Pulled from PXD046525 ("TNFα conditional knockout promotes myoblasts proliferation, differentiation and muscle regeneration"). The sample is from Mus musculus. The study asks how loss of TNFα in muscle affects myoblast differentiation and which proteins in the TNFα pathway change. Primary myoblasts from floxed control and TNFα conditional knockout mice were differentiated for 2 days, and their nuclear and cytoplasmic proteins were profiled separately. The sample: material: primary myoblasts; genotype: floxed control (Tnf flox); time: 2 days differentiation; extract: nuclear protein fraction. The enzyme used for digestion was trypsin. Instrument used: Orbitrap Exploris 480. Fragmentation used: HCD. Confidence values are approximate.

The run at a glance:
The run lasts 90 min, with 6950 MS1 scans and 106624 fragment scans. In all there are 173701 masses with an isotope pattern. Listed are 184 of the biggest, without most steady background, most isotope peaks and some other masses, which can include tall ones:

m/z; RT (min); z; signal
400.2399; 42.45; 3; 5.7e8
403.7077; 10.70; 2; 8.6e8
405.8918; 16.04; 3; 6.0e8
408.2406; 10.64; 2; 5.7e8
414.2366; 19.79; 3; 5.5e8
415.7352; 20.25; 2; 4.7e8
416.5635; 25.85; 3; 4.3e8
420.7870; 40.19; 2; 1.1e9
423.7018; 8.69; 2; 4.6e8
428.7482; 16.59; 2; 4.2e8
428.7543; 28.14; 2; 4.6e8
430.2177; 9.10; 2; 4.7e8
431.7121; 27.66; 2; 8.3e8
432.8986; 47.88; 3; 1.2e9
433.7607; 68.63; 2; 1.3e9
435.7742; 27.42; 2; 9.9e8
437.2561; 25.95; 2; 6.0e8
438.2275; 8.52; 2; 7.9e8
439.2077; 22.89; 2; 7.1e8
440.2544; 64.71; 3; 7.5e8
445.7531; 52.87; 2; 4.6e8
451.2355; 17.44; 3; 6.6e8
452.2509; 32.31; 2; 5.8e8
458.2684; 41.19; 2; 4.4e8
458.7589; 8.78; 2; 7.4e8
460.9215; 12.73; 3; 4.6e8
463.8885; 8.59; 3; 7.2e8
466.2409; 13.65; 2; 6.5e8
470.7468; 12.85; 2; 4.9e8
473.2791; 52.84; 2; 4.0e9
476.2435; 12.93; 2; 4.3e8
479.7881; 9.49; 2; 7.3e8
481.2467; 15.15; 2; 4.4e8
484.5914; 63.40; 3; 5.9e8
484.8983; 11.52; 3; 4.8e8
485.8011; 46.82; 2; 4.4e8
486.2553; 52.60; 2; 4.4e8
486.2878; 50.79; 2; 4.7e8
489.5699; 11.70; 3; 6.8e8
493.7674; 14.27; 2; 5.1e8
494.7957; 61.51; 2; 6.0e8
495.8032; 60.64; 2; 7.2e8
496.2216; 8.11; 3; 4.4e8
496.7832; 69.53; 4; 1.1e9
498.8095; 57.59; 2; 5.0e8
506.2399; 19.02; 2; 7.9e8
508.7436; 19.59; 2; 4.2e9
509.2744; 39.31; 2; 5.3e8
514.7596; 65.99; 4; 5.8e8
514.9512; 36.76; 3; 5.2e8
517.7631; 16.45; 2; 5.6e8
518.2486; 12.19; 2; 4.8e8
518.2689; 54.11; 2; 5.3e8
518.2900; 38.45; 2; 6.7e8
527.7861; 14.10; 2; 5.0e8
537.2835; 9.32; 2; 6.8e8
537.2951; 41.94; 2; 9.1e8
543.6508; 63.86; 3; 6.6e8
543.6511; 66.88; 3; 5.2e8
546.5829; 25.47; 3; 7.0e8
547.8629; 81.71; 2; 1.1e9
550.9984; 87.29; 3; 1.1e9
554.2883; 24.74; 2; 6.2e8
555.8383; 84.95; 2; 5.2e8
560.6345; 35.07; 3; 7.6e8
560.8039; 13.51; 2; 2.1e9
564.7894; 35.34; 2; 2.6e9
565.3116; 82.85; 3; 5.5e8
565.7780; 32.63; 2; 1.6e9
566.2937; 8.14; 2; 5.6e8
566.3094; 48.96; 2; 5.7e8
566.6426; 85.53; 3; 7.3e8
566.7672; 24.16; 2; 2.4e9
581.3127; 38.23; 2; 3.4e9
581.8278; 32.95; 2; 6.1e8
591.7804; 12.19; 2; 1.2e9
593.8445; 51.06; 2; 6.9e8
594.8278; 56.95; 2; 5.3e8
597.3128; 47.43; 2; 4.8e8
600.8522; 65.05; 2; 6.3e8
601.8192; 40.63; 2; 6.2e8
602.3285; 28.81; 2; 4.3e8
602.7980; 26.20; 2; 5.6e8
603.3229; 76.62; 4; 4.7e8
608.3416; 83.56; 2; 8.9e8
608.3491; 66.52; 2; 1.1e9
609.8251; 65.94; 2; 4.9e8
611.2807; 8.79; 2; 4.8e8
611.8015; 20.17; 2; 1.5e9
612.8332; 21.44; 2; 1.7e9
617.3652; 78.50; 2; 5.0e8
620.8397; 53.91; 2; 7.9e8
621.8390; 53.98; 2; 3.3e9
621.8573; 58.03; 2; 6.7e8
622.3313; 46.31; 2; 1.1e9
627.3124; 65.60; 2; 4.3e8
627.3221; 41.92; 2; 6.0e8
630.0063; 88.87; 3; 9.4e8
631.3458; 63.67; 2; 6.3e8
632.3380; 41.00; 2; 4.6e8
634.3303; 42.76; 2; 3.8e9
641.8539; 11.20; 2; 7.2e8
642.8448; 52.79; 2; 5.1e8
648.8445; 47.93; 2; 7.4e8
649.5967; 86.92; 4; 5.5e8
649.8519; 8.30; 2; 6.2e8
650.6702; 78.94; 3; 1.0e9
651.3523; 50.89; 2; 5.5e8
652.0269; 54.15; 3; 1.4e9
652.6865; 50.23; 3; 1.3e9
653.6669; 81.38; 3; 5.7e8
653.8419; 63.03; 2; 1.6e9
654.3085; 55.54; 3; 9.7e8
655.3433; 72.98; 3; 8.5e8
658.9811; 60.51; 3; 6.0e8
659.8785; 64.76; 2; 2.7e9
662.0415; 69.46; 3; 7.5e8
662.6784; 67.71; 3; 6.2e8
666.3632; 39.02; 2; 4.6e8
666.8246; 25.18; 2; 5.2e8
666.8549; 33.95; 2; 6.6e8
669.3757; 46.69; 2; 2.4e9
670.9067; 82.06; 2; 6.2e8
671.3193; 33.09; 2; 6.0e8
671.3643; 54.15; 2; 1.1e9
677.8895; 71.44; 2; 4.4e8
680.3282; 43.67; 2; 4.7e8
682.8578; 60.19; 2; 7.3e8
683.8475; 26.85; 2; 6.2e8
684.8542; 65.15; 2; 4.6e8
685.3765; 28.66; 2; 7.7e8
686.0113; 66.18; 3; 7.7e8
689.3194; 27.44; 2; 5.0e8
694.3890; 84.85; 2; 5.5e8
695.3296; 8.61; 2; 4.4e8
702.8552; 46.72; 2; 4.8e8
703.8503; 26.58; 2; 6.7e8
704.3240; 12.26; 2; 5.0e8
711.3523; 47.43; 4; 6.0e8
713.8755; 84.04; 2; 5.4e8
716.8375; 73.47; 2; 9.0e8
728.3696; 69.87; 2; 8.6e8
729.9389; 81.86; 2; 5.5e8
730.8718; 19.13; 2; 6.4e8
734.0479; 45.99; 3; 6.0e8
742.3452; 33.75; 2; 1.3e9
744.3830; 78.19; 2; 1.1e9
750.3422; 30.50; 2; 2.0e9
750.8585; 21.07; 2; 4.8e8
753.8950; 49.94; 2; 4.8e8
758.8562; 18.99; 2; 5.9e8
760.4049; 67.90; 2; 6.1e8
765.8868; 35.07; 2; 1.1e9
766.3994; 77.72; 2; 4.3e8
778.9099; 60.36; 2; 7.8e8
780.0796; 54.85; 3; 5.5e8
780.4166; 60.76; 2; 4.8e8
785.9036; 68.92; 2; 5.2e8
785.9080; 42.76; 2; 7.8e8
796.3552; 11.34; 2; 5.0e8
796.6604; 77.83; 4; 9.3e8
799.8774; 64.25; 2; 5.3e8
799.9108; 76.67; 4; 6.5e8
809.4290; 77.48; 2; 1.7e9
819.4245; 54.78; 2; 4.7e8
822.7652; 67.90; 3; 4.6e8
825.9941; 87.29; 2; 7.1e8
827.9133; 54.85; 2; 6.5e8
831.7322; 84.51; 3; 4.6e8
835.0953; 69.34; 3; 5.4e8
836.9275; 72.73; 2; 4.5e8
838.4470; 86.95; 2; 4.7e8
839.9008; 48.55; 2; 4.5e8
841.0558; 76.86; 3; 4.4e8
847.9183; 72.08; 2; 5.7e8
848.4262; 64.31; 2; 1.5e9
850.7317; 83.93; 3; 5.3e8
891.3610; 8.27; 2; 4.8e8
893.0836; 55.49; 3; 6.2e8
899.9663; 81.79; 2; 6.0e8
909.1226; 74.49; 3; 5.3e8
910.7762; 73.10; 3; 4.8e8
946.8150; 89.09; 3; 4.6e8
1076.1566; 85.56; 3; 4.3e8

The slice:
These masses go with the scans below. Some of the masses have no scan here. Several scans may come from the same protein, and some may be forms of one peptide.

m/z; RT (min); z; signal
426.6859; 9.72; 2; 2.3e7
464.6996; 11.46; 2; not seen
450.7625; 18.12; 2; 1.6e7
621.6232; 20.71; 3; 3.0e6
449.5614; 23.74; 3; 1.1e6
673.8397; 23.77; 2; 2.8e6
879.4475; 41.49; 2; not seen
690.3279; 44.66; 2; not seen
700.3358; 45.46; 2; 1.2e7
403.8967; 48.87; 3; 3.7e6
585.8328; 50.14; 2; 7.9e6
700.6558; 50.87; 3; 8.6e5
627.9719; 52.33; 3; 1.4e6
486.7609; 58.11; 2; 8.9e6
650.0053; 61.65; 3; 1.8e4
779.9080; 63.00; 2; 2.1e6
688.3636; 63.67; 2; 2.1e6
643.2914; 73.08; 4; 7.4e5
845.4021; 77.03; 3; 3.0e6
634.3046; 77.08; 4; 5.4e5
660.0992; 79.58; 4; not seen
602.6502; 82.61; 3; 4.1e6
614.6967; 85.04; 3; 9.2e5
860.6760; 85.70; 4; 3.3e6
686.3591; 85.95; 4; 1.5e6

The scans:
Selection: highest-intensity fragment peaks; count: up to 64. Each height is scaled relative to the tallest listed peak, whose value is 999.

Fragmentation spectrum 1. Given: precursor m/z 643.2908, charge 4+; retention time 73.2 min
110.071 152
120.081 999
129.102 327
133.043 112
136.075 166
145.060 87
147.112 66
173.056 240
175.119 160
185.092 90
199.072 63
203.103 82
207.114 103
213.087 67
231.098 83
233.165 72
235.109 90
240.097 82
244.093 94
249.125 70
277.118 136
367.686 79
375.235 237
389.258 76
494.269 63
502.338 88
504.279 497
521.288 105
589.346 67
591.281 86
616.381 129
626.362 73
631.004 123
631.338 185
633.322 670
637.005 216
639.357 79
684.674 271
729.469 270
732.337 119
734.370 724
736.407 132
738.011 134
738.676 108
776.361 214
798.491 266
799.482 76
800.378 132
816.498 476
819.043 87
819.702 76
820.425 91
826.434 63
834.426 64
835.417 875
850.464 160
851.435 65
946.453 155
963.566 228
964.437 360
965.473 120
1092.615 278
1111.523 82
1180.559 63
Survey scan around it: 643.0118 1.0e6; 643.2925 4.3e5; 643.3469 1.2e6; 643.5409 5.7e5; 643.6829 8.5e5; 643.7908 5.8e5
Suggested sequence: N[Deamidated]GADC[Carbamidomethyl]PC[Carbamidomethyl]HQLDNLSHNFLIMGR
Probability: 0.90
Fragment ions:
* 110.07 = immonium H
* 120.08 = immonium F
* 133.04 = immonium C(cam)
* 145.06 = a2
* 173.06 = b2
* 175.12 = y1
* 244.09 = b3
* 494.27 = y8 2+
* 589.35 = y5
* 684.67 = y17 3+
* 736.41 = y6
* 738.01 = y18 3+
* 776.36 = y19 3+
* 819.04 = y21 3+
* 820.43 = y14-H2O 2+
* 850.46 = y7

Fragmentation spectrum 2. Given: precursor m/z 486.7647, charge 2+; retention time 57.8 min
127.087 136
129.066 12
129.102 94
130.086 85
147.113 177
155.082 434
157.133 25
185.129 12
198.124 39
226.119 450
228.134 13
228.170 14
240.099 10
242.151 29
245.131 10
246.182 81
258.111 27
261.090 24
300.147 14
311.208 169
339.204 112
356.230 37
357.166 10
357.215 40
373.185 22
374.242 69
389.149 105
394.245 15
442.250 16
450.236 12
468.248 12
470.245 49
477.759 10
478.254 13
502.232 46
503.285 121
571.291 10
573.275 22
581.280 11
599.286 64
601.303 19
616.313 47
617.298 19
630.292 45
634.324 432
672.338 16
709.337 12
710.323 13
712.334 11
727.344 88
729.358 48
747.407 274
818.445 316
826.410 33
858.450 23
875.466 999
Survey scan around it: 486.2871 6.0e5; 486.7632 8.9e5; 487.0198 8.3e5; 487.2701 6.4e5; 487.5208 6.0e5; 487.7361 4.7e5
Suggested sequence: PGAIMEQVK
Probability: 0.99
Fragment ions:
* 127.09 = a2
* 129.07 = int GA
* 129.10 = y1-H2O
* 130.09 = y1-NH3
* 147.11 = y1
* 155.08 = b2
* 157.13 = int AI-CO
* 185.13 = int AI
* 198.12 = a3
* 226.12 = b3
* 228.13 = int QV
* 228.17 = y2-H2O
* 240.10 = int EQ-H2O
* 242.15 = int GAI
* 245.13 = int IM
* 246.18 = y2
* 258.11 = int EQ
* 261.09 = int ME
* 311.21 = a4
* 339.20 = b4
* 356.23 = y3-H2O
* 357.22 = y3-NH3
* 374.24 = y3
* 389.15 = int MEQ
* 442.25 = a5
* 470.25 = b5
* 477.76 = p-H2O 2+
* 478.25 = p-NH3 2+
* 502.23 = int IMEQ
* 503.29 = y4
* 571.29 = a6
* 581.28 = b6-H2O
* 599.29 = b6
* 616.31 = y5-H2O
* 617.30 = y5-NH3
* 634.32 = y5
* 709.34 = b7-H2O
* 710.32 = b7-NH3
* 727.34 = b7
* 747.41 = y6
* 818.45 = y7
* 826.41 = b8
* 875.47 = y8

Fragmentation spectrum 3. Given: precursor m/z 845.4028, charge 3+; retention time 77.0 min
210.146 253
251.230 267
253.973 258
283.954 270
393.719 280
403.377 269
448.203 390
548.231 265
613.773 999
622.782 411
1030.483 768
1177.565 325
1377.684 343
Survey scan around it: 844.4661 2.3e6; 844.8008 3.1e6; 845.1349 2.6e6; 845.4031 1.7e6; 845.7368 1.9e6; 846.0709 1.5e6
Suggested sequence: HREDIEDYVSLFPVEDMQPSK
Probability: 0.90
Fragment ions:
* 448.20 = b7 2+
* 622.78 = b10 2+
* 1177.57 = y10
* 1377.68 = y12

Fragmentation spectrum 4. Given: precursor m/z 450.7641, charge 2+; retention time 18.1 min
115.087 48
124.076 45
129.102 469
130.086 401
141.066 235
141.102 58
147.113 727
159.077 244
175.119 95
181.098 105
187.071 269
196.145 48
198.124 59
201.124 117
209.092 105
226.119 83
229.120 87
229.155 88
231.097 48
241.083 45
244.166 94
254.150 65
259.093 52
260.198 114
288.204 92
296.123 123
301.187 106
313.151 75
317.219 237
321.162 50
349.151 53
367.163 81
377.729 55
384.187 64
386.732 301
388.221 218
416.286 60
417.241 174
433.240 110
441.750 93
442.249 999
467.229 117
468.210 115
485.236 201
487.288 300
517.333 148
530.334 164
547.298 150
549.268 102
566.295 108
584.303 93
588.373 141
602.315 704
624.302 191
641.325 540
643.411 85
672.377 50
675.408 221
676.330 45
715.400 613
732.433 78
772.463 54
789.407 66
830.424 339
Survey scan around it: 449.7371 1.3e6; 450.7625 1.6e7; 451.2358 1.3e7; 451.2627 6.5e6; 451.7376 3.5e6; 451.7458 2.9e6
Suggested sequence: GAPKESALK
Probability: 0.45
Fragment ions:
* 129.10 = y1-H2O
* 130.09 = y1-NH3
* 147.11 = y1
* 198.12 = a3
* 201.12 = y4-NH3 2+
* 226.12 = b3
* 260.20 = y2
* 321.16 = b7 2+
* 377.73 = y7-H2O 2+
* 386.73 = y7 2+
* 441.75 = p-H2O 2+
* 442.25 = p-NH3 2+
* 547.30 = y5
* 624.30 = b7-NH3
* 641.33 = b7
* 675.41 = y6
* 772.46 = y7

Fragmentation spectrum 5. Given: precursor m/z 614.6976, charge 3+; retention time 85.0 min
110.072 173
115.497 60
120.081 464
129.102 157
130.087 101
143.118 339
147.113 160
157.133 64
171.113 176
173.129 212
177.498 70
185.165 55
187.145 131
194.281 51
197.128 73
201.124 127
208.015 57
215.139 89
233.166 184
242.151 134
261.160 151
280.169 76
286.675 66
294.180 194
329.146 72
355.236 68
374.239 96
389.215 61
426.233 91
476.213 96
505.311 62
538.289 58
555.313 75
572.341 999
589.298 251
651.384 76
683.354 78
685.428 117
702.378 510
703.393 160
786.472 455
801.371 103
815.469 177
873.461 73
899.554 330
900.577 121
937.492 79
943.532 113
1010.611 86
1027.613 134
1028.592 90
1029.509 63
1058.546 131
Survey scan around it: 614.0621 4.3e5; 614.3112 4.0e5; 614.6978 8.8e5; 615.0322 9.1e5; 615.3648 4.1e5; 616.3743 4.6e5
Suggested sequence: IFQEALIQITLPTVQK
Probability: 0.99
Fragment ions:
* 120.08 = immonium F
* 129.10 = y1-H2O
* 130.09 = y1-NH3
* 147.11 = y1
* 173.13 = int TV-CO
* 187.15 = int IT-CO
* 197.13 = int IT-H2O
* 201.12 = int TV
* 215.14 = int IT
* 233.17 = a2
* 242.15 = int IQ
* 261.16 = b2
* 286.68 = y5 2+
* 329.15 = int QEA
* 355.24 = int LIQ
* 374.24 = y3
* 389.22 = b3
* 426.23 = int PTVQ
* 476.21 = int FQEA
* 505.31 = y9-H2O 2+
* 555.31 = y5-NH3
* 572.34 = y5
* 589.30 = b5
* 685.43 = y6
* 702.38 = b6
* 786.47 = y7
* 815.47 = b7
* 899.55 = y8
* 943.53 = b8
* 1027.61 = y9

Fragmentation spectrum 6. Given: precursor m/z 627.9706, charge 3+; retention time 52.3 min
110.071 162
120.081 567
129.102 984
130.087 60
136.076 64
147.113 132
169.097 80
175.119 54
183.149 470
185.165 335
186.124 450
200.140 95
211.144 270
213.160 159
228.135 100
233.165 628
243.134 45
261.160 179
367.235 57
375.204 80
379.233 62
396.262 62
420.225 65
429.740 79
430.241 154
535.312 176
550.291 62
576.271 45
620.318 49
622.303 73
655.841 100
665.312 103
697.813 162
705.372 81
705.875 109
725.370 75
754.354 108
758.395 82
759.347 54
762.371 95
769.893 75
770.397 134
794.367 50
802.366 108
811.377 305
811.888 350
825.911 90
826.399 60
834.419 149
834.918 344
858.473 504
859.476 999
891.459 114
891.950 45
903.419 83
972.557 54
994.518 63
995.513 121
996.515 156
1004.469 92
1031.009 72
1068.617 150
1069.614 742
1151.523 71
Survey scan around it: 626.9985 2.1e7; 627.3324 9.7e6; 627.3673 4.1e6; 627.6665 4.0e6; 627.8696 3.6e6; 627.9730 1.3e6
Suggested sequence: FINLNEFTTHGSGESTK
Probability: 0.99
Fragment ions:
* 110.07 = immonium H
* 120.08 = immonium F
* 129.10 = y1-H2O
* 130.09 = y1-NH3
* 147.11 = y1
* 233.17 = a2
* 261.16 = b2
* 375.20 = b3
* 576.27 = y11 2+
* 665.31 = y7
* 697.81 = y13 2+
* 754.35 = y14 2+
* 802.37 = y8
* 811.38 = y15 2+
* 903.42 = y9
* 1004.47 = y10
* 1151.52 = y11

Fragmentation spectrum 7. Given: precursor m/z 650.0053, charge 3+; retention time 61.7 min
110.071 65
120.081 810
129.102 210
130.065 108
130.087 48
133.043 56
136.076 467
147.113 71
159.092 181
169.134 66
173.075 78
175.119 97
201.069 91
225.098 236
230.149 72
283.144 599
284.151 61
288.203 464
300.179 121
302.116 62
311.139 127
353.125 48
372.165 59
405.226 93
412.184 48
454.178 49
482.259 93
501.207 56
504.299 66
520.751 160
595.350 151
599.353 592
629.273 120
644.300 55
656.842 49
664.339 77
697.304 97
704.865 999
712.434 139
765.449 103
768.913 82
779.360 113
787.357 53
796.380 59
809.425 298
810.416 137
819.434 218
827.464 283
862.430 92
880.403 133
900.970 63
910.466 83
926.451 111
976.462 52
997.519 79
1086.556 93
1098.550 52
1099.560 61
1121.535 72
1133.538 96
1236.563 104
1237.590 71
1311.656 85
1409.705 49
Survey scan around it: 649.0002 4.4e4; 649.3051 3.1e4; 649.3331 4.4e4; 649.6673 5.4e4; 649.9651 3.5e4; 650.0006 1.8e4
Suggested sequence: FYTKPPQC[Carbamidomethyl]VDIPVDLR
Probability: 0.99
Fragment ions:
* 120.08 = immonium F
* 133.04 = immonium C(cam)
* 136.08 = immonium Y
* 175.12 = y1
* 230.15 = int TK
* 283.14 = a2
* 288.20 = y2
* 300.18 = y5 2+
* 311.14 = b2
* 405.23 = y7-H2O 2+
* 412.18 = b3
* 599.35 = y5
* 704.87 = y12 2+
* 712.43 = y6
* 768.91 = y13 2+
* 819.43 = y14 2+
* 827.46 = y7
* 862.43 = b7
* 900.97 = y15 2+
* 1086.56 = y9
* 1121.54 = b9
* 1236.56 = b10
* 1311.66 = y11

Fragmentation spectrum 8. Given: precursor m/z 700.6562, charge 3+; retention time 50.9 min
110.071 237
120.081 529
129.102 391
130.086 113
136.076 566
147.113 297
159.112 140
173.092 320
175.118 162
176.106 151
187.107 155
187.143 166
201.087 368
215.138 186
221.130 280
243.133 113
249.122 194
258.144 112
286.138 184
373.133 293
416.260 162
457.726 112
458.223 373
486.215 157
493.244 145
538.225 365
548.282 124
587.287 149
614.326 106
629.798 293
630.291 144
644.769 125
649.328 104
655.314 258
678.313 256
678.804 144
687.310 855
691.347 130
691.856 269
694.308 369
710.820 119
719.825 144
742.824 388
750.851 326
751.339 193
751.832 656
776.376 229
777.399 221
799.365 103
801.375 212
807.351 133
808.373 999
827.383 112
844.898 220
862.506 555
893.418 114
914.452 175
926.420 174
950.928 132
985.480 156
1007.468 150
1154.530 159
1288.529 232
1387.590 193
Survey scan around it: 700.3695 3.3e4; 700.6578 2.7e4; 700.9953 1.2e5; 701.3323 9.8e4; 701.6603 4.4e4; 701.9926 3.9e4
Suggested sequence: AEDGILENGTDAHVM[Oxidation]DLQR
Probability: 0.90
Fragment ions:
* 110.07 = immonium H
* 173.09 = a2
* 175.12 = y1
* 201.09 = b2
* 286.14 = int DGI
* 373.13 = b4
* 416.26 = y3
* 457.73 = y7 2+
* 458.22 = a5
* 486.22 = b5
* 493.24 = y8 2+
* 614.33 = y5-CH4SO
* 629.80 = y11 2+
* 678.31 = y5
* 742.82 = y13-NH3 2+
* 751.34 = y13 2+
* 777.40 = y6
* 799.37 = y14-NH3 2+
* 914.45 = y7
* 985.48 = y8

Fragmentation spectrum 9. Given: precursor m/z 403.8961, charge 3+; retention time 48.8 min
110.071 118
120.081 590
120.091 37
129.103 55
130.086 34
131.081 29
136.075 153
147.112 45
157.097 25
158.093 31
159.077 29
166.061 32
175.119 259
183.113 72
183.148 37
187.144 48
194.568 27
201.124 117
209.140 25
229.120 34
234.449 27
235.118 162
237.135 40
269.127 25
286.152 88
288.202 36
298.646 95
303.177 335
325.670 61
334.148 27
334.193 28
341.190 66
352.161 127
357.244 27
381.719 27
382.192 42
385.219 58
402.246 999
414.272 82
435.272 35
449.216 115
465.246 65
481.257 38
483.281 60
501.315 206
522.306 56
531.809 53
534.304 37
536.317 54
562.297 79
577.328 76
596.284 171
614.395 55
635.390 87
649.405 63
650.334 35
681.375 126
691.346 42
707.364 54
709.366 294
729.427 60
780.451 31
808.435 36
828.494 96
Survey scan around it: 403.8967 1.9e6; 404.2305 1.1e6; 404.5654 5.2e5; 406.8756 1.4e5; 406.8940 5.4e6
Suggested sequence: FPHVDLVVQR
Probability: 0.99
Fragment ions:
* 110.07 = immonium H
* 120.08 = immonium F
* 158.09 = y1-NH3
* 175.12 = y1
* 201.12 = int DL-CO
* 209.14 = int HV-CO
* 229.12 = int DL
* 235.12 = int PH
* 237.14 = int HV
* 286.15 = y2-NH3
* 298.65 = b5 2+
* 303.18 = y2
* 352.16 = int HVD
* 382.19 = b3
* 385.22 = y3-NH3
* 402.25 = y3
* 449.22 = int PHVD
* 465.25 = int HVDL
* 481.26 = b4
* 483.28 = y8 2+
* 501.32 = y4
* 531.81 = y9 2+
* 562.30 = int PHVDL
* 596.28 = b5
* 614.40 = y5
* 681.38 = a6
* 709.37 = b6
* 729.43 = y6
* 808.44 = b7
* 828.49 = y7

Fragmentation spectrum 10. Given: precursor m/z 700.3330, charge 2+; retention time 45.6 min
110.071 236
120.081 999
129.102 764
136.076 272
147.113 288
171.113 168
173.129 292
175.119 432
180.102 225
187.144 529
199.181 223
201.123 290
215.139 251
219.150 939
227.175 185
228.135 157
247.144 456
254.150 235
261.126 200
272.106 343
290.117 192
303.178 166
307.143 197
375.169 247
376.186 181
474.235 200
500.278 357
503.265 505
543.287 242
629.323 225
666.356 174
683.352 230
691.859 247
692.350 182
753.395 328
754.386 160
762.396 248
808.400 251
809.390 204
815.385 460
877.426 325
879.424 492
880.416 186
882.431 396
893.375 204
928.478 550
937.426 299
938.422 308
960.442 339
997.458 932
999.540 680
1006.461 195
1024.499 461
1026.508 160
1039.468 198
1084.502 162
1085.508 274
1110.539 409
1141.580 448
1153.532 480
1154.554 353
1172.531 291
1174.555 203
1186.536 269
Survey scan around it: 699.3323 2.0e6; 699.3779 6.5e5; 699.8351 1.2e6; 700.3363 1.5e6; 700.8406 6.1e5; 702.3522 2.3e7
Suggested sequence: ASMLDESSLYGAR
Probability: 0.99
Fragment ions:
* 136.08 = immonium Y
* 175.12 = y1
* 272.11 = b3-H2O
* 290.12 = b3
* 303.18 = y3
* 666.36 = y6
* 753.40 = y7
* 882.43 = y8
* 997.46 = y9
* 1110.54 = y10

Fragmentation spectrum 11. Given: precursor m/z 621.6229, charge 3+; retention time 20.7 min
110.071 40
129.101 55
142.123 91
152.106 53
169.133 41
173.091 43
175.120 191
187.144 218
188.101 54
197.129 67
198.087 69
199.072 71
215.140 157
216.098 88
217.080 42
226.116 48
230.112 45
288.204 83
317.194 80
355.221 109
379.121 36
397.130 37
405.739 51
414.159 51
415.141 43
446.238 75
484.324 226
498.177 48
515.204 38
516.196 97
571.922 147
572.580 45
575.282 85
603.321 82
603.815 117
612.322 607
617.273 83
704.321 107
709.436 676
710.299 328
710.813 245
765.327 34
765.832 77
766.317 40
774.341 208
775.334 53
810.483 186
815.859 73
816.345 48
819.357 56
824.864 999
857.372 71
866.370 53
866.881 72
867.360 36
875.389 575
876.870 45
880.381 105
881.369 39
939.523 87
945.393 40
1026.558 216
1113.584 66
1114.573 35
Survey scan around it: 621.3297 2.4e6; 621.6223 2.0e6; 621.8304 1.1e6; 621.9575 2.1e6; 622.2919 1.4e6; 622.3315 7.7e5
Suggested sequence: LTTQWREEDEEEAAR
Probability: 0.99
Fragment ions:
* 175.12 = y1
* 187.14 = a2
* 197.13 = b2-H2O
* 215.14 = b2
* 230.11 = int TQ
* 317.19 = y3
* 446.24 = y4
* 575.28 = y5
* 612.32 = b5-H2O
* 617.27 = y10 2+
* 704.32 = y6
* 765.33 = b12-NH3 2+
* 765.83 = y12-NH3 2+
* 774.34 = y12 2+
* 815.86 = y13-H2O 2+
* 816.35 = y13-NH3 2+
* 819.36 = y7
* 824.86 = y13 2+
* 866.88 = y14-NH3 2+
* 875.39 = y14 2+
Likely co-fragmented peptide: QSSETPQPVLR (2+, m/z 621.33): b2 216.10, y2 288.20, y4 484.32, y6 709.44, y7 810.48, y8 939.52, y9 1026.56

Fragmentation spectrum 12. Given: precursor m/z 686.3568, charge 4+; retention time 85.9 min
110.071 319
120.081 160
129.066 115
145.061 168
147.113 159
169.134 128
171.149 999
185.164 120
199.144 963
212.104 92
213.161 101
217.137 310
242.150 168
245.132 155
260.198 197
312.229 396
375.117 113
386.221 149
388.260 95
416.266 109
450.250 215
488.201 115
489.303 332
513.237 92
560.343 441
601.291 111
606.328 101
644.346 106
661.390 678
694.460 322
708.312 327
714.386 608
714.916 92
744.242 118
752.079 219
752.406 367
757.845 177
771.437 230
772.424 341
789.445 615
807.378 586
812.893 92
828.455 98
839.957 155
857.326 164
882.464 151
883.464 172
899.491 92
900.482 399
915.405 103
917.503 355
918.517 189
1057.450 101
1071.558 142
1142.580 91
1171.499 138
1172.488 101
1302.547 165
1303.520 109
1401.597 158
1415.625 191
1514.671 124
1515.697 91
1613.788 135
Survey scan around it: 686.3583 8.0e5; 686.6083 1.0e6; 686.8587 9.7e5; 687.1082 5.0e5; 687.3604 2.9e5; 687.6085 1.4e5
Suggested sequence: VVIMNSILEHMC[Carbamidomethyl]ADVLQQTATQIK
Probability: 0.99
Fragment ions:
* 110.07 = immonium H
* 147.11 = y1
* 171.15 = a2
* 185.16 = int VI-CO
* 199.14 = b2
* 213.16 = int VI
* 217.14 = int IM-CO
* 242.15 = int LQ
* 245.13 = int IM
* 260.20 = y2
* 312.23 = b3
* 386.22 = y7-H2O 2+
* 388.26 = y3
* 450.25 = y8-H2O 2+
* 489.30 = y4
* 560.34 = y5
* 644.35 = b6
* 661.39 = y6
* 771.44 = y7-H2O
* 772.42 = y7-NH3
* 789.45 = y7
* 807.38 = b14 2+
* 899.49 = y8-H2O
* 900.48 = y8-NH3
* 917.50 = y8

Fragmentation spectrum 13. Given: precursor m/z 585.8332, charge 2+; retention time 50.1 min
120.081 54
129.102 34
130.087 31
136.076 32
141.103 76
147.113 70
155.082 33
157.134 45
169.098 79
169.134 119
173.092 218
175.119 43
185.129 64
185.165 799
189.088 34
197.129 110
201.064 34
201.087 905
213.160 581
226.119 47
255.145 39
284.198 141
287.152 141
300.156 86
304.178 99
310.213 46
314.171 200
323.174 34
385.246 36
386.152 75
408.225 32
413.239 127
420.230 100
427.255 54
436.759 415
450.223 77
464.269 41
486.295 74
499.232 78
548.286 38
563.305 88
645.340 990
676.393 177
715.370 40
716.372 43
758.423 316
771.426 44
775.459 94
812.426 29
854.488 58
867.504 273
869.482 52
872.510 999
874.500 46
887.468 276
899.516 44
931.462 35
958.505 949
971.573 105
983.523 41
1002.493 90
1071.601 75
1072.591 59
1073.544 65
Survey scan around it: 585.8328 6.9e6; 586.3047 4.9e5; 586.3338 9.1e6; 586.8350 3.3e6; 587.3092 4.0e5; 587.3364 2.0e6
Suggested sequence: VLAELPQC[Carbamidomethyl]LK
Probability: 0.99
Fragment ions:
* 129.10 = y1-H2O
* 130.09 = y1-NH3
* 147.11 = y1
* 157.13 = int LA-CO
* 173.09 = int AE-CO
* 185.13 = int LA
* 185.17 = a2
* 201.09 = int AE
* 213.16 = b2
* 226.12 = int PQ
* 284.20 = b3
* 314.17 = int LAE
* 323.17 = y5 2+
* 385.25 = a4
* 386.15 = int PQC[Carbamidomethyl]
* 413.24 = b4
* 420.23 = y3
* 427.26 = int LAEL
* 499.23 = int LPQC[Carbamidomethyl]
* 548.29 = y4
* 645.34 = y5
* 758.42 = y6
* 887.47 = y7
* 958.51 = y8

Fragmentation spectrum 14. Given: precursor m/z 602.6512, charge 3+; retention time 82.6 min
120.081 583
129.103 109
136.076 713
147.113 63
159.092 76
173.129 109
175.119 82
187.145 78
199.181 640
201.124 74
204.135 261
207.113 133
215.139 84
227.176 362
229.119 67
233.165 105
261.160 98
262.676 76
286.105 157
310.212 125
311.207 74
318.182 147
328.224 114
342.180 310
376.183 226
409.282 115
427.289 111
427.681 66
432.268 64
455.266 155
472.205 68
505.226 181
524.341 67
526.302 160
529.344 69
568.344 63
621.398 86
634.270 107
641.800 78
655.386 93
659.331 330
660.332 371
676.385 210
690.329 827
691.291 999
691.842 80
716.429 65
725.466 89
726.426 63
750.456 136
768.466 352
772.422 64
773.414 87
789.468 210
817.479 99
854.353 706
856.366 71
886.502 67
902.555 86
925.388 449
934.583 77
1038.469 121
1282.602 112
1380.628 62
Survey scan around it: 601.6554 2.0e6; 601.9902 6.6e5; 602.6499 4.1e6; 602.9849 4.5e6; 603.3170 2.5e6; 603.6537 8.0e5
Suggested sequence: IITVPPFLAYGEEGDGK
Probability: 0.99
Fragment ions:
* 120.08 = immonium F
* 129.10 = y1-H2O
* 136.08 = immonium Y
* 147.11 = y1
* 173.13 = int TV-CO
* 187.15 = int IT-CO
* 199.18 = a2
* 201.12 = int TV
* 204.14 = y2
* 215.14 = int IT
* 227.18 = b2
* 233.17 = int FL-CO
* 261.16 = int FL
* 310.21 = b3-H2O
* 328.22 = b3
* 342.18 = int PPF
* 376.18 = y4
* 409.28 = b4-H2O
* 427.29 = b4
* 427.68 = y8 2+
* 455.27 = int PPFL
* 505.23 = y5
* 524.34 = b5
* 526.30 = int PPFLA
* 621.40 = b6
* 634.27 = y6
* 641.80 = y12 2+
* 690.33 = y13 2+
* 691.29 = y7
* 750.46 = b7-H2O
* 768.47 = b7
* 854.35 = y8
* 925.39 = y9
* 934.58 = b9-H2O
* 1038.47 = y10
* 1282.60 = y12

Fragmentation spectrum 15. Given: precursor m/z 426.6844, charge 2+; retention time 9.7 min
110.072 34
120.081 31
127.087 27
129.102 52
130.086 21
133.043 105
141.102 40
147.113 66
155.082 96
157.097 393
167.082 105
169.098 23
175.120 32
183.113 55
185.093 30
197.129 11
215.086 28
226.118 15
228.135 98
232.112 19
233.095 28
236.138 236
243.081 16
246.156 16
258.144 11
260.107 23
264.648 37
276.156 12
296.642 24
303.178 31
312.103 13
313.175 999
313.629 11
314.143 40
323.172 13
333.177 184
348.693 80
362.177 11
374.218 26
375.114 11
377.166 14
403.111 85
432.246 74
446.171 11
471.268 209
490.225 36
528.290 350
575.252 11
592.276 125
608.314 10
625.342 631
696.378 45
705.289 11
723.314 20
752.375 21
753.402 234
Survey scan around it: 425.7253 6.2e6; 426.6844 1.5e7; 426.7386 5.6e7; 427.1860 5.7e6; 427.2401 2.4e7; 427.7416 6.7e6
Suggested sequence: EMC[Carbamidomethyl]VGEK
Probability: 0.90
Fragment ions:
* 129.10 = y1-H2O
* 130.09 = y1-NH3
* 133.04 = immonium C(cam)
* 147.11 = y1
* 233.10 = a2
* 243.08 = b2-H2O
* 258.14 = y2-H2O
* 276.16 = y2
* 296.64 = y5 2+
* 333.18 = y3
* 403.11 = b3-H2O
* 432.25 = y4
* 575.25 = y5-NH3
* 592.28 = y5
* 723.31 = y6
Likely co-fragmented peptide: VGAPGPAGAR (2+, m/z 426.74): b2 157.10, y1 175.12, b3 228.14, y2 246.16, y3 303.18, y4 374.22, y5 471.27, y6 528.29, y7 625.34, y8 696.38, y9 753.40

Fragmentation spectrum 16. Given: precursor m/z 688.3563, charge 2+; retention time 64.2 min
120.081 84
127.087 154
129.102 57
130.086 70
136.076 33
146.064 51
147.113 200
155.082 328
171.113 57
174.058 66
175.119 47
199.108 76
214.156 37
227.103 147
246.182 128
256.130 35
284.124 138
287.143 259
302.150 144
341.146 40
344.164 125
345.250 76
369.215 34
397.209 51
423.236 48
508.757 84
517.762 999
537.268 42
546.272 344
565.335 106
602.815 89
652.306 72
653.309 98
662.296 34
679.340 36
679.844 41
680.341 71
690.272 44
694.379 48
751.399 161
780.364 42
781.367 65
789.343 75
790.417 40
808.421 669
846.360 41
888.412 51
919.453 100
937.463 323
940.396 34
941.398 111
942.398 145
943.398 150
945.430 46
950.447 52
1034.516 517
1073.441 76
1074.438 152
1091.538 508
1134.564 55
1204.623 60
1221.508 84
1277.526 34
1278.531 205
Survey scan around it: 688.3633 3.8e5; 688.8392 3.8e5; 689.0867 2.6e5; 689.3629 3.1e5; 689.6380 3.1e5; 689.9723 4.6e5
Suggested sequence: QLALC[Carbamidomethyl]LQC[Carbamidomethyl]LEK
Probability: 0.90
Fragment ions:
* 129.10 = y1-H2O
* 130.09 = y1-NH3
* 147.11 = y1
* 214.16 = a2
* 679.34 = p-H2O 2+
* 679.84 = p-NH3 2+
* 790.42 = y6
* 950.45 = y7
* 1134.56 = y9

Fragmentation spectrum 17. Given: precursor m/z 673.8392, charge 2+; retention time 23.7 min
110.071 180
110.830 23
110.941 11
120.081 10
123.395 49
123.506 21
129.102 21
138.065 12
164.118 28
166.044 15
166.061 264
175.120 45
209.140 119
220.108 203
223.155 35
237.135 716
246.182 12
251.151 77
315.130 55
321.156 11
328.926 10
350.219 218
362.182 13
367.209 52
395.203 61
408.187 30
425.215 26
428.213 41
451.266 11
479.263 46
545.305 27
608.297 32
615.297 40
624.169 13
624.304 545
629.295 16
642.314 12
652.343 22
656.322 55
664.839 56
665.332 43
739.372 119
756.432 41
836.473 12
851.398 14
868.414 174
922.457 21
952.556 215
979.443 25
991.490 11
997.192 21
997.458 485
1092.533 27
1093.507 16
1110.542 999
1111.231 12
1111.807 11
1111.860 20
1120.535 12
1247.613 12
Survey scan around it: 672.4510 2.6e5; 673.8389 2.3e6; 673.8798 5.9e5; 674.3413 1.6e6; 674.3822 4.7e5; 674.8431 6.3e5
Suggested sequence: VHLEESNLSYR
Probability: 0.99
Fragment ions:
* 110.07 = immonium H
* 175.12 = y1
* 209.14 = a2
* 223.16 = int HL-CO
* 237.14 = b2
* 251.15 = int HL
* 321.16 = y2-NH3
* 350.22 = b3
* 408.19 = y3-NH3
* 425.22 = y3
* 451.27 = a4
* 479.26 = b4
* 608.30 = b5
* 615.30 = y10-H2O 2+
* 624.30 = y10 2+
* 652.34 = y5
* 664.84 = p-H2O 2+
* 665.33 = p-NH3 2+
* 739.37 = y6
* 851.40 = y7-NH3
* 868.41 = y7
* 922.46 = b8
* 979.44 = y8-H2O
* 991.49 = b9-H2O
* 997.46 = y8
* 1092.53 = y9-H2O
* 1093.51 = y9-NH3
* 1110.54 = y9
* 1247.61 = y10

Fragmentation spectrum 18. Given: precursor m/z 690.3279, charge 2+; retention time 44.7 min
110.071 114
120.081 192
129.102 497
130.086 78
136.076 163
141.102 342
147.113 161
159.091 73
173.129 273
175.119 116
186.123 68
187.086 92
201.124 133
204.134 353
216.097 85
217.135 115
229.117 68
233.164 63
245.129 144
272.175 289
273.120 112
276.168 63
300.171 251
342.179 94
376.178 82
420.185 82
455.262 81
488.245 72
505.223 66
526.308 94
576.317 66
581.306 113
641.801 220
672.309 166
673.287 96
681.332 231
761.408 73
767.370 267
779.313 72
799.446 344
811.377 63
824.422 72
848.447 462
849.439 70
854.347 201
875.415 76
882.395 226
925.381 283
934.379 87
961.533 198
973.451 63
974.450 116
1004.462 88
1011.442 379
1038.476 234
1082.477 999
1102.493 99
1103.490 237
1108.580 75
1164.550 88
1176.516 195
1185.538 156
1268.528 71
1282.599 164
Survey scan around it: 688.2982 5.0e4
Against scan 14, the neutral mass is about 426.29 Da lighter. Recurring here: that scan's y2, y4, y5, y8, y9, y10, y12 and y12 2+. Moved by the same mass: scan 14's b7 to 342.18 (b3 here).
Suggested sequence: PPFLAYGEEGDGK
Probability: 0.99
Fragment ions:
* 120.08 = immonium F
* 129.10 = y1-H2O
* 130.09 = y1-NH3
* 136.08 = immonium Y
* 147.11 = y1
* 186.12 = y2-H2O
* 204.13 = y2
* 342.18 = b3
* 376.18 = y4
* 455.26 = b4
* 505.22 = y5
* 526.31 = b5
* 641.80 = y12 2+
* 673.29 = y7-H2O
* 681.33 = p-H2O 2+
* 854.35 = y8
* 875.42 = b8
* 925.38 = y9
* 1004.46 = b9
* 1038.48 = y10
* 1176.52 = b11
* 1185.54 = y11
* 1282.60 = y12

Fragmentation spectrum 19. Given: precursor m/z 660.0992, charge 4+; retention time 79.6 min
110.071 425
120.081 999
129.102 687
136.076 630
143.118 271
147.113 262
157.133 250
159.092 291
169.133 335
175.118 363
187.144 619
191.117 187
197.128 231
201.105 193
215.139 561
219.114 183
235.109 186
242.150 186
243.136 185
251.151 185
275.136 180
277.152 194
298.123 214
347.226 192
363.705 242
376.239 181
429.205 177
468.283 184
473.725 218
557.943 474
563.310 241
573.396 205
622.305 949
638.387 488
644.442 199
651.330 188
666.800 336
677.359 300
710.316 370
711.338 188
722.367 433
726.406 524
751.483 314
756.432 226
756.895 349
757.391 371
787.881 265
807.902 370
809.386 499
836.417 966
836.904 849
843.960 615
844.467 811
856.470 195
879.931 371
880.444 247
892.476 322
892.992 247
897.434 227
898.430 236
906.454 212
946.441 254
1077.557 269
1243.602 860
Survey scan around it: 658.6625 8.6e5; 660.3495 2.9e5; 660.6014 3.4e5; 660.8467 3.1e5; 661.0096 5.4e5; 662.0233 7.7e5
Suggested sequence: GLKEPILQSPMSLPSLHVFGDTDR
Probability: 0.90
Fragment ions:
* 110.07 = immonium H
* 120.08 = immonium F
* 143.12 = a2
* 175.12 = y1
* 376.24 = b7 2+
* 468.28 = int LKEP
* 473.73 = y8 2+
* 557.94 = y15 3+
* 622.31 = y11 2+
* 638.39 = b6
* 710.32 = y6
* 722.37 = y13 2+
* 751.48 = b7
* 787.88 = y14 2+
* 809.39 = y7
* 836.42 = y15 2+
* 879.93 = y16 2+
* 946.44 = y8
* 1243.60 = y11

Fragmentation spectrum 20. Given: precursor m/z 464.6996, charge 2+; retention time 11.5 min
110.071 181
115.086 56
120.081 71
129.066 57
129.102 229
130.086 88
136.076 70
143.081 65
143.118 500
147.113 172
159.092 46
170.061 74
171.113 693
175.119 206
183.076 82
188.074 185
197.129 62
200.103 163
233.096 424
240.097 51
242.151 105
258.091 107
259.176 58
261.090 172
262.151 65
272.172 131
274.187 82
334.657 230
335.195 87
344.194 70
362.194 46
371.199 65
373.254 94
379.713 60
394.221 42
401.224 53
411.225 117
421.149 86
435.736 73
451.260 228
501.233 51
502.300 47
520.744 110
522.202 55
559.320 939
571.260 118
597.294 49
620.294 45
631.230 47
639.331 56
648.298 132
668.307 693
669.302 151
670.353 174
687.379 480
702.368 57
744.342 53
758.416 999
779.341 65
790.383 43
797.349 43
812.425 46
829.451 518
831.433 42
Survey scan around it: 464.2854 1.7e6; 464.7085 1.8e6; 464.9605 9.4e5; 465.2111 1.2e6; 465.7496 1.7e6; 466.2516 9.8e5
Suggested sequence: MEPC[Carbamidomethyl]YTK
Probability: 0.99
Fragment ions:
* 129.10 = y1-H2O
* 130.09 = y1-NH3
* 136.08 = immonium Y
* 147.11 = y1
* 233.10 = a2
* 261.09 = b2
* 334.66 = y5 2+
* 411.23 = y3
* 522.20 = int PC[Carbamidomethyl]YT
* 571.26 = y4
* 668.31 = y5
* 779.34 = y6-H2O
* 797.35 = y6

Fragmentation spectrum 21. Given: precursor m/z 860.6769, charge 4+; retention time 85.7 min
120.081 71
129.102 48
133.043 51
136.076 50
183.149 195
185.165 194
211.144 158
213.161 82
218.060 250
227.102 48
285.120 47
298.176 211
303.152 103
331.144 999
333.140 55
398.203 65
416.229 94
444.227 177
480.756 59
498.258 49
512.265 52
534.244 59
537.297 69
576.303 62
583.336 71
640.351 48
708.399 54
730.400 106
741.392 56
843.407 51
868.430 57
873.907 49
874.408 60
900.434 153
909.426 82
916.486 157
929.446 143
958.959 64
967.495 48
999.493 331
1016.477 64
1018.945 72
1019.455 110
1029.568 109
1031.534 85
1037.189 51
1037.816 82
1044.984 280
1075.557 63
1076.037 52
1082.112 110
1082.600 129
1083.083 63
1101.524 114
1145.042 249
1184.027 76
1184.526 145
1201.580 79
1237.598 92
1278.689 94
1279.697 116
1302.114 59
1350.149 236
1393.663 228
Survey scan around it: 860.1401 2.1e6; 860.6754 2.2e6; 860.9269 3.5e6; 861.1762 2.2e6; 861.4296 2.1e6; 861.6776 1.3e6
Suggested sequence: C[Carbamidomethyl]GLLPISPEALSLGDVAYHDYHGILVDEEEK
Probability: 0.99
Fragment ions:
* 129.10 = y1-H2O
* 133.04 = a1
* 136.08 = immonium Y
* 183.15 = int LP-CO
* 185.17 = int LV-CO
* 211.14 = int LP
* 213.16 = int LV
* 218.06 = b2
* 227.10 = int PE
* 298.18 = int PIS
* 303.15 = a3
* 331.14 = b3
* 444.23 = b4
* 498.26 = int PEALS
* 534.24 = y4
* 741.39 = b7
* 843.41 = y7-H2O
* 873.91 = y14 2+
* 874.41 = y14 2+ 13C
* 900.43 = y24 3+
* 909.43 = y15 2+
* 929.45 = y25 3+
* 958.96 = y16 2+
* 967.50 = b9
* 999.49 = y27 3+
* 1016.48 = y17 2+
* 1031.53 = y9
* 1037.19 = y28 3+
* 1044.98 = y18 2+
* 1101.52 = y19 2+
* 1145.04 = y20 2+
* 1201.58 = y21 2+
* 1350.15 = y24 2+
* 1393.66 = y25 2+

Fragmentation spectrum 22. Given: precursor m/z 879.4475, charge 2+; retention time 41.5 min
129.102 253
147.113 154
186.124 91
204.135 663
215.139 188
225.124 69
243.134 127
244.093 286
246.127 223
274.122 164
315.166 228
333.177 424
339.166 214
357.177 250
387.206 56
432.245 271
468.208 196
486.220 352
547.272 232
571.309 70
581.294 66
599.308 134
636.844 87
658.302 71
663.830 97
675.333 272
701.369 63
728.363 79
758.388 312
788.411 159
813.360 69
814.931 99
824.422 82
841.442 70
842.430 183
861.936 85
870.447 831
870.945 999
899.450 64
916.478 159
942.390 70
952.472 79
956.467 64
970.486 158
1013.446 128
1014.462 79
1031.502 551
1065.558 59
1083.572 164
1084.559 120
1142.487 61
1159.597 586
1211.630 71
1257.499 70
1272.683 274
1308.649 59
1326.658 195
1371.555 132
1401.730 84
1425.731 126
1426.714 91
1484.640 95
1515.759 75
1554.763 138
Suggested sequence: ELNELKDQIQDVEGK
Probability: 0.99
Fragment ions:
* 129.10 = y1-H2O
* 147.11 = y1
* 186.12 = y2-H2O
* 204.14 = y2
* 215.14 = a2
* 225.12 = b2-H2O
* 243.13 = b2
* 244.09 = int NE
* 315.17 = y3-H2O
* 333.18 = y3
* 339.17 = b3-H2O
* 357.18 = b3
* 432.25 = y4
* 468.21 = b4-H2O
* 486.22 = b4
* 547.27 = y5
* 571.31 = a5
* 581.29 = b5-H2O
* 599.31 = b5
* 636.84 = y11 2+
* 658.30 = y6-NH3
* 663.83 = b11 2+
* 675.33 = y6
* 701.37 = y12 2+
* 758.39 = y13 2+
* 788.41 = y7
* 814.93 = y14 2+
* 824.42 = b7-H2O
* 842.43 = b7
* 870.45 = p-H2O 2+
* 870.95 = p-NH3 2+
* 899.45 = y8-NH3
* 916.48 = y8
* 952.47 = b8-H2O
* 970.49 = b8
* 1031.50 = y9
* 1065.56 = b9-H2O
* 1083.57 = b9
* 1159.60 = y10
* 1211.63 = b10
* 1272.68 = y11
* 1308.65 = b11-H2O
* 1326.66 = b11
* 1401.73 = y12
* 1425.73 = b12
* 1515.76 = y13
* 1554.76 = b13

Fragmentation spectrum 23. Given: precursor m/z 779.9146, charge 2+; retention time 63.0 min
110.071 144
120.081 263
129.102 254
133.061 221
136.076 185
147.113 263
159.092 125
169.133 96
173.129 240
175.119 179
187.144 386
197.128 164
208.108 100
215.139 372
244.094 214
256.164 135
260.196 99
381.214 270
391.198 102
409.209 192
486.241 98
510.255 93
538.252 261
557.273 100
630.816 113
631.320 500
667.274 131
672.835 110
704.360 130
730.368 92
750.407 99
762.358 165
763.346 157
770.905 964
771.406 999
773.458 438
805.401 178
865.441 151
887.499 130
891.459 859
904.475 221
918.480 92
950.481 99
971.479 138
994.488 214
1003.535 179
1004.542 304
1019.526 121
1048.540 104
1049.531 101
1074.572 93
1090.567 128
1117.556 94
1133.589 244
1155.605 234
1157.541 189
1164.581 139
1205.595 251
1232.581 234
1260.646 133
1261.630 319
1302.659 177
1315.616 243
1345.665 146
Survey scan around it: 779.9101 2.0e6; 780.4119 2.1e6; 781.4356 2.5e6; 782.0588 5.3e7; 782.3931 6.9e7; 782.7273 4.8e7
Suggested sequence: QPSIELPSMAVASTK
Probability: 0.90
Fragment ions:
* 129.10 = y1-H2O
* 147.11 = y1
* 208.11 = b2-H2O
* 409.21 = b4-NH3
* 486.24 = int PSMAV
* 538.25 = b5-NH3
* 557.27 = int PSMAVA
* 770.91 = p-H2O 2+
* 771.41 = p-NH3 2+
* 891.46 = y9
* 1004.54 = y10
* 1133.59 = y11
Likely co-fragmented peptide: DQGTYEDYLEGLR (2+, m/z 779.86): y1 175.12, b2 244.09, y7 865.44, y8 994.49, y9 1157.54, y11 1315.62

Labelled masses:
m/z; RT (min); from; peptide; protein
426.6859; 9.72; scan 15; EMC[Carbamidomethyl]VGEK; Fkbp9
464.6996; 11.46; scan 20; MEPC[Carbamidomethyl]YTK; Niban1
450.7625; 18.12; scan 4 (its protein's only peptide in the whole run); GAPKESALK (only a guess); Gpat3, if the peptide is right (rests on one peptide)
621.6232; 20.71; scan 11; LTTQWREEDEEEAAR; Lsp1
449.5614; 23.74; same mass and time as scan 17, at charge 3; VHLEESNLSYR; Lsp1
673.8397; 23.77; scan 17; VHLEESNLSYR; Lsp1
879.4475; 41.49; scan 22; ELNELKDQIQDVEGK; Lrrfip1 (or a close relative)
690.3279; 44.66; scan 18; PPFLAYGEEGDGK; Fkbp9
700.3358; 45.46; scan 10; ASMLDESSLYGAR; Lrrfip1 (or a close relative)
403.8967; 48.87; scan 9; FPHVDLVVQR; Niban1
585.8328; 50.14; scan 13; VLAELPQC[Carbamidomethyl]LK; Rab34
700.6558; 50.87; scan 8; AEDGILENGTDAHVM[Oxidation]DLQR; Lrrfip1 (or a close relative)
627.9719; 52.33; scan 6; FINLNEFTTHGSGESTK; Med24
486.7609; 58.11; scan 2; PGAIMEQVK; Timm13
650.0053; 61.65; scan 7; FYTKPPQC[Carbamidomethyl]VDIPVDLR; Sfrp1
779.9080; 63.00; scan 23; QPSIELPSMAVASTK; Lsp1
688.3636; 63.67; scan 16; QLALC[Carbamidomethyl]LQC[Carbamidomethyl]LEK; Med24
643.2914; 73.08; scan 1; N[Deamidated]GADC[Carbamidomethyl]PC[Carbamidomethyl]HQLDNLSHNFLIMGR; Sfrp1
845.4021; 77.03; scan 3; HREDIEDYVSLFPVEDMQPSK; Med24
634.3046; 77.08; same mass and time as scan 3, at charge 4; HREDIEDYVSLFPVEDMQPSK; Med24
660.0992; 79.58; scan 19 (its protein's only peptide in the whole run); GLKEPILQSPMSLPSLHVFGDTDR; Ovca2 (rests on one peptide)
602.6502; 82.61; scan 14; IITVPPFLAYGEEGDGK; Fkbp9
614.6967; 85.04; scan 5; IFQEALIQITLPTVQK; Niban1
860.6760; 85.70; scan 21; C[Carbamidomethyl]GLLPISPEALSLGDVAYHDYHGILVDEEEK; Add1
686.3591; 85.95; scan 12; VVIMNSILEHMC[Carbamidomethyl]ADVLQQTATQIK; Med24

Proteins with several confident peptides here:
- Scans 1 and 7: 2 peptides of Secreted frizzled-related protein 1 (Sfrp1, Q8C4U3). These scans cover residues 51-66 and 252-273 of its 314 residues.
- Scans 3, 6, 12 and 16: 4 peptides of Mediator of RNA polymerase II transcription subunit 24 (Med24, Q99K74). These scans cover residues 157-167, 466-482, 661-684 and 834-854 of its 987 residues.
- Scans 5, 9 and 20: 3 peptides of Protein Niban 1 (Niban1, Q3UW53). These scans cover residues 405-411, 428-437 and 494-509 of its 926 residues.
- Scans 8, 10 and 22: 3 peptides of Isoform 2 of Leucine-rich repeat flightless-interacting protein 1 (Lrrfip1, Q3UZ39-2). These scans cover residues 152-164, 254-268 and 513-531 of its 628 residues. Each could also come from a close relative.
- Scans 11, 17 and 23: 3 peptides of Lymphocyte-specific protein 1 (Lsp1, P19973). These scans cover residues 24-38, 131-141 and 241-255 of its 330 residues.
- Scans 14, 15 and 18: 3 peptides of Peptidyl-prolyl cis-trans isomerase FKBP9 (Fkbp9, Q9Z247). These scans cover residues 220-236 and 435-441 of its 570 residues.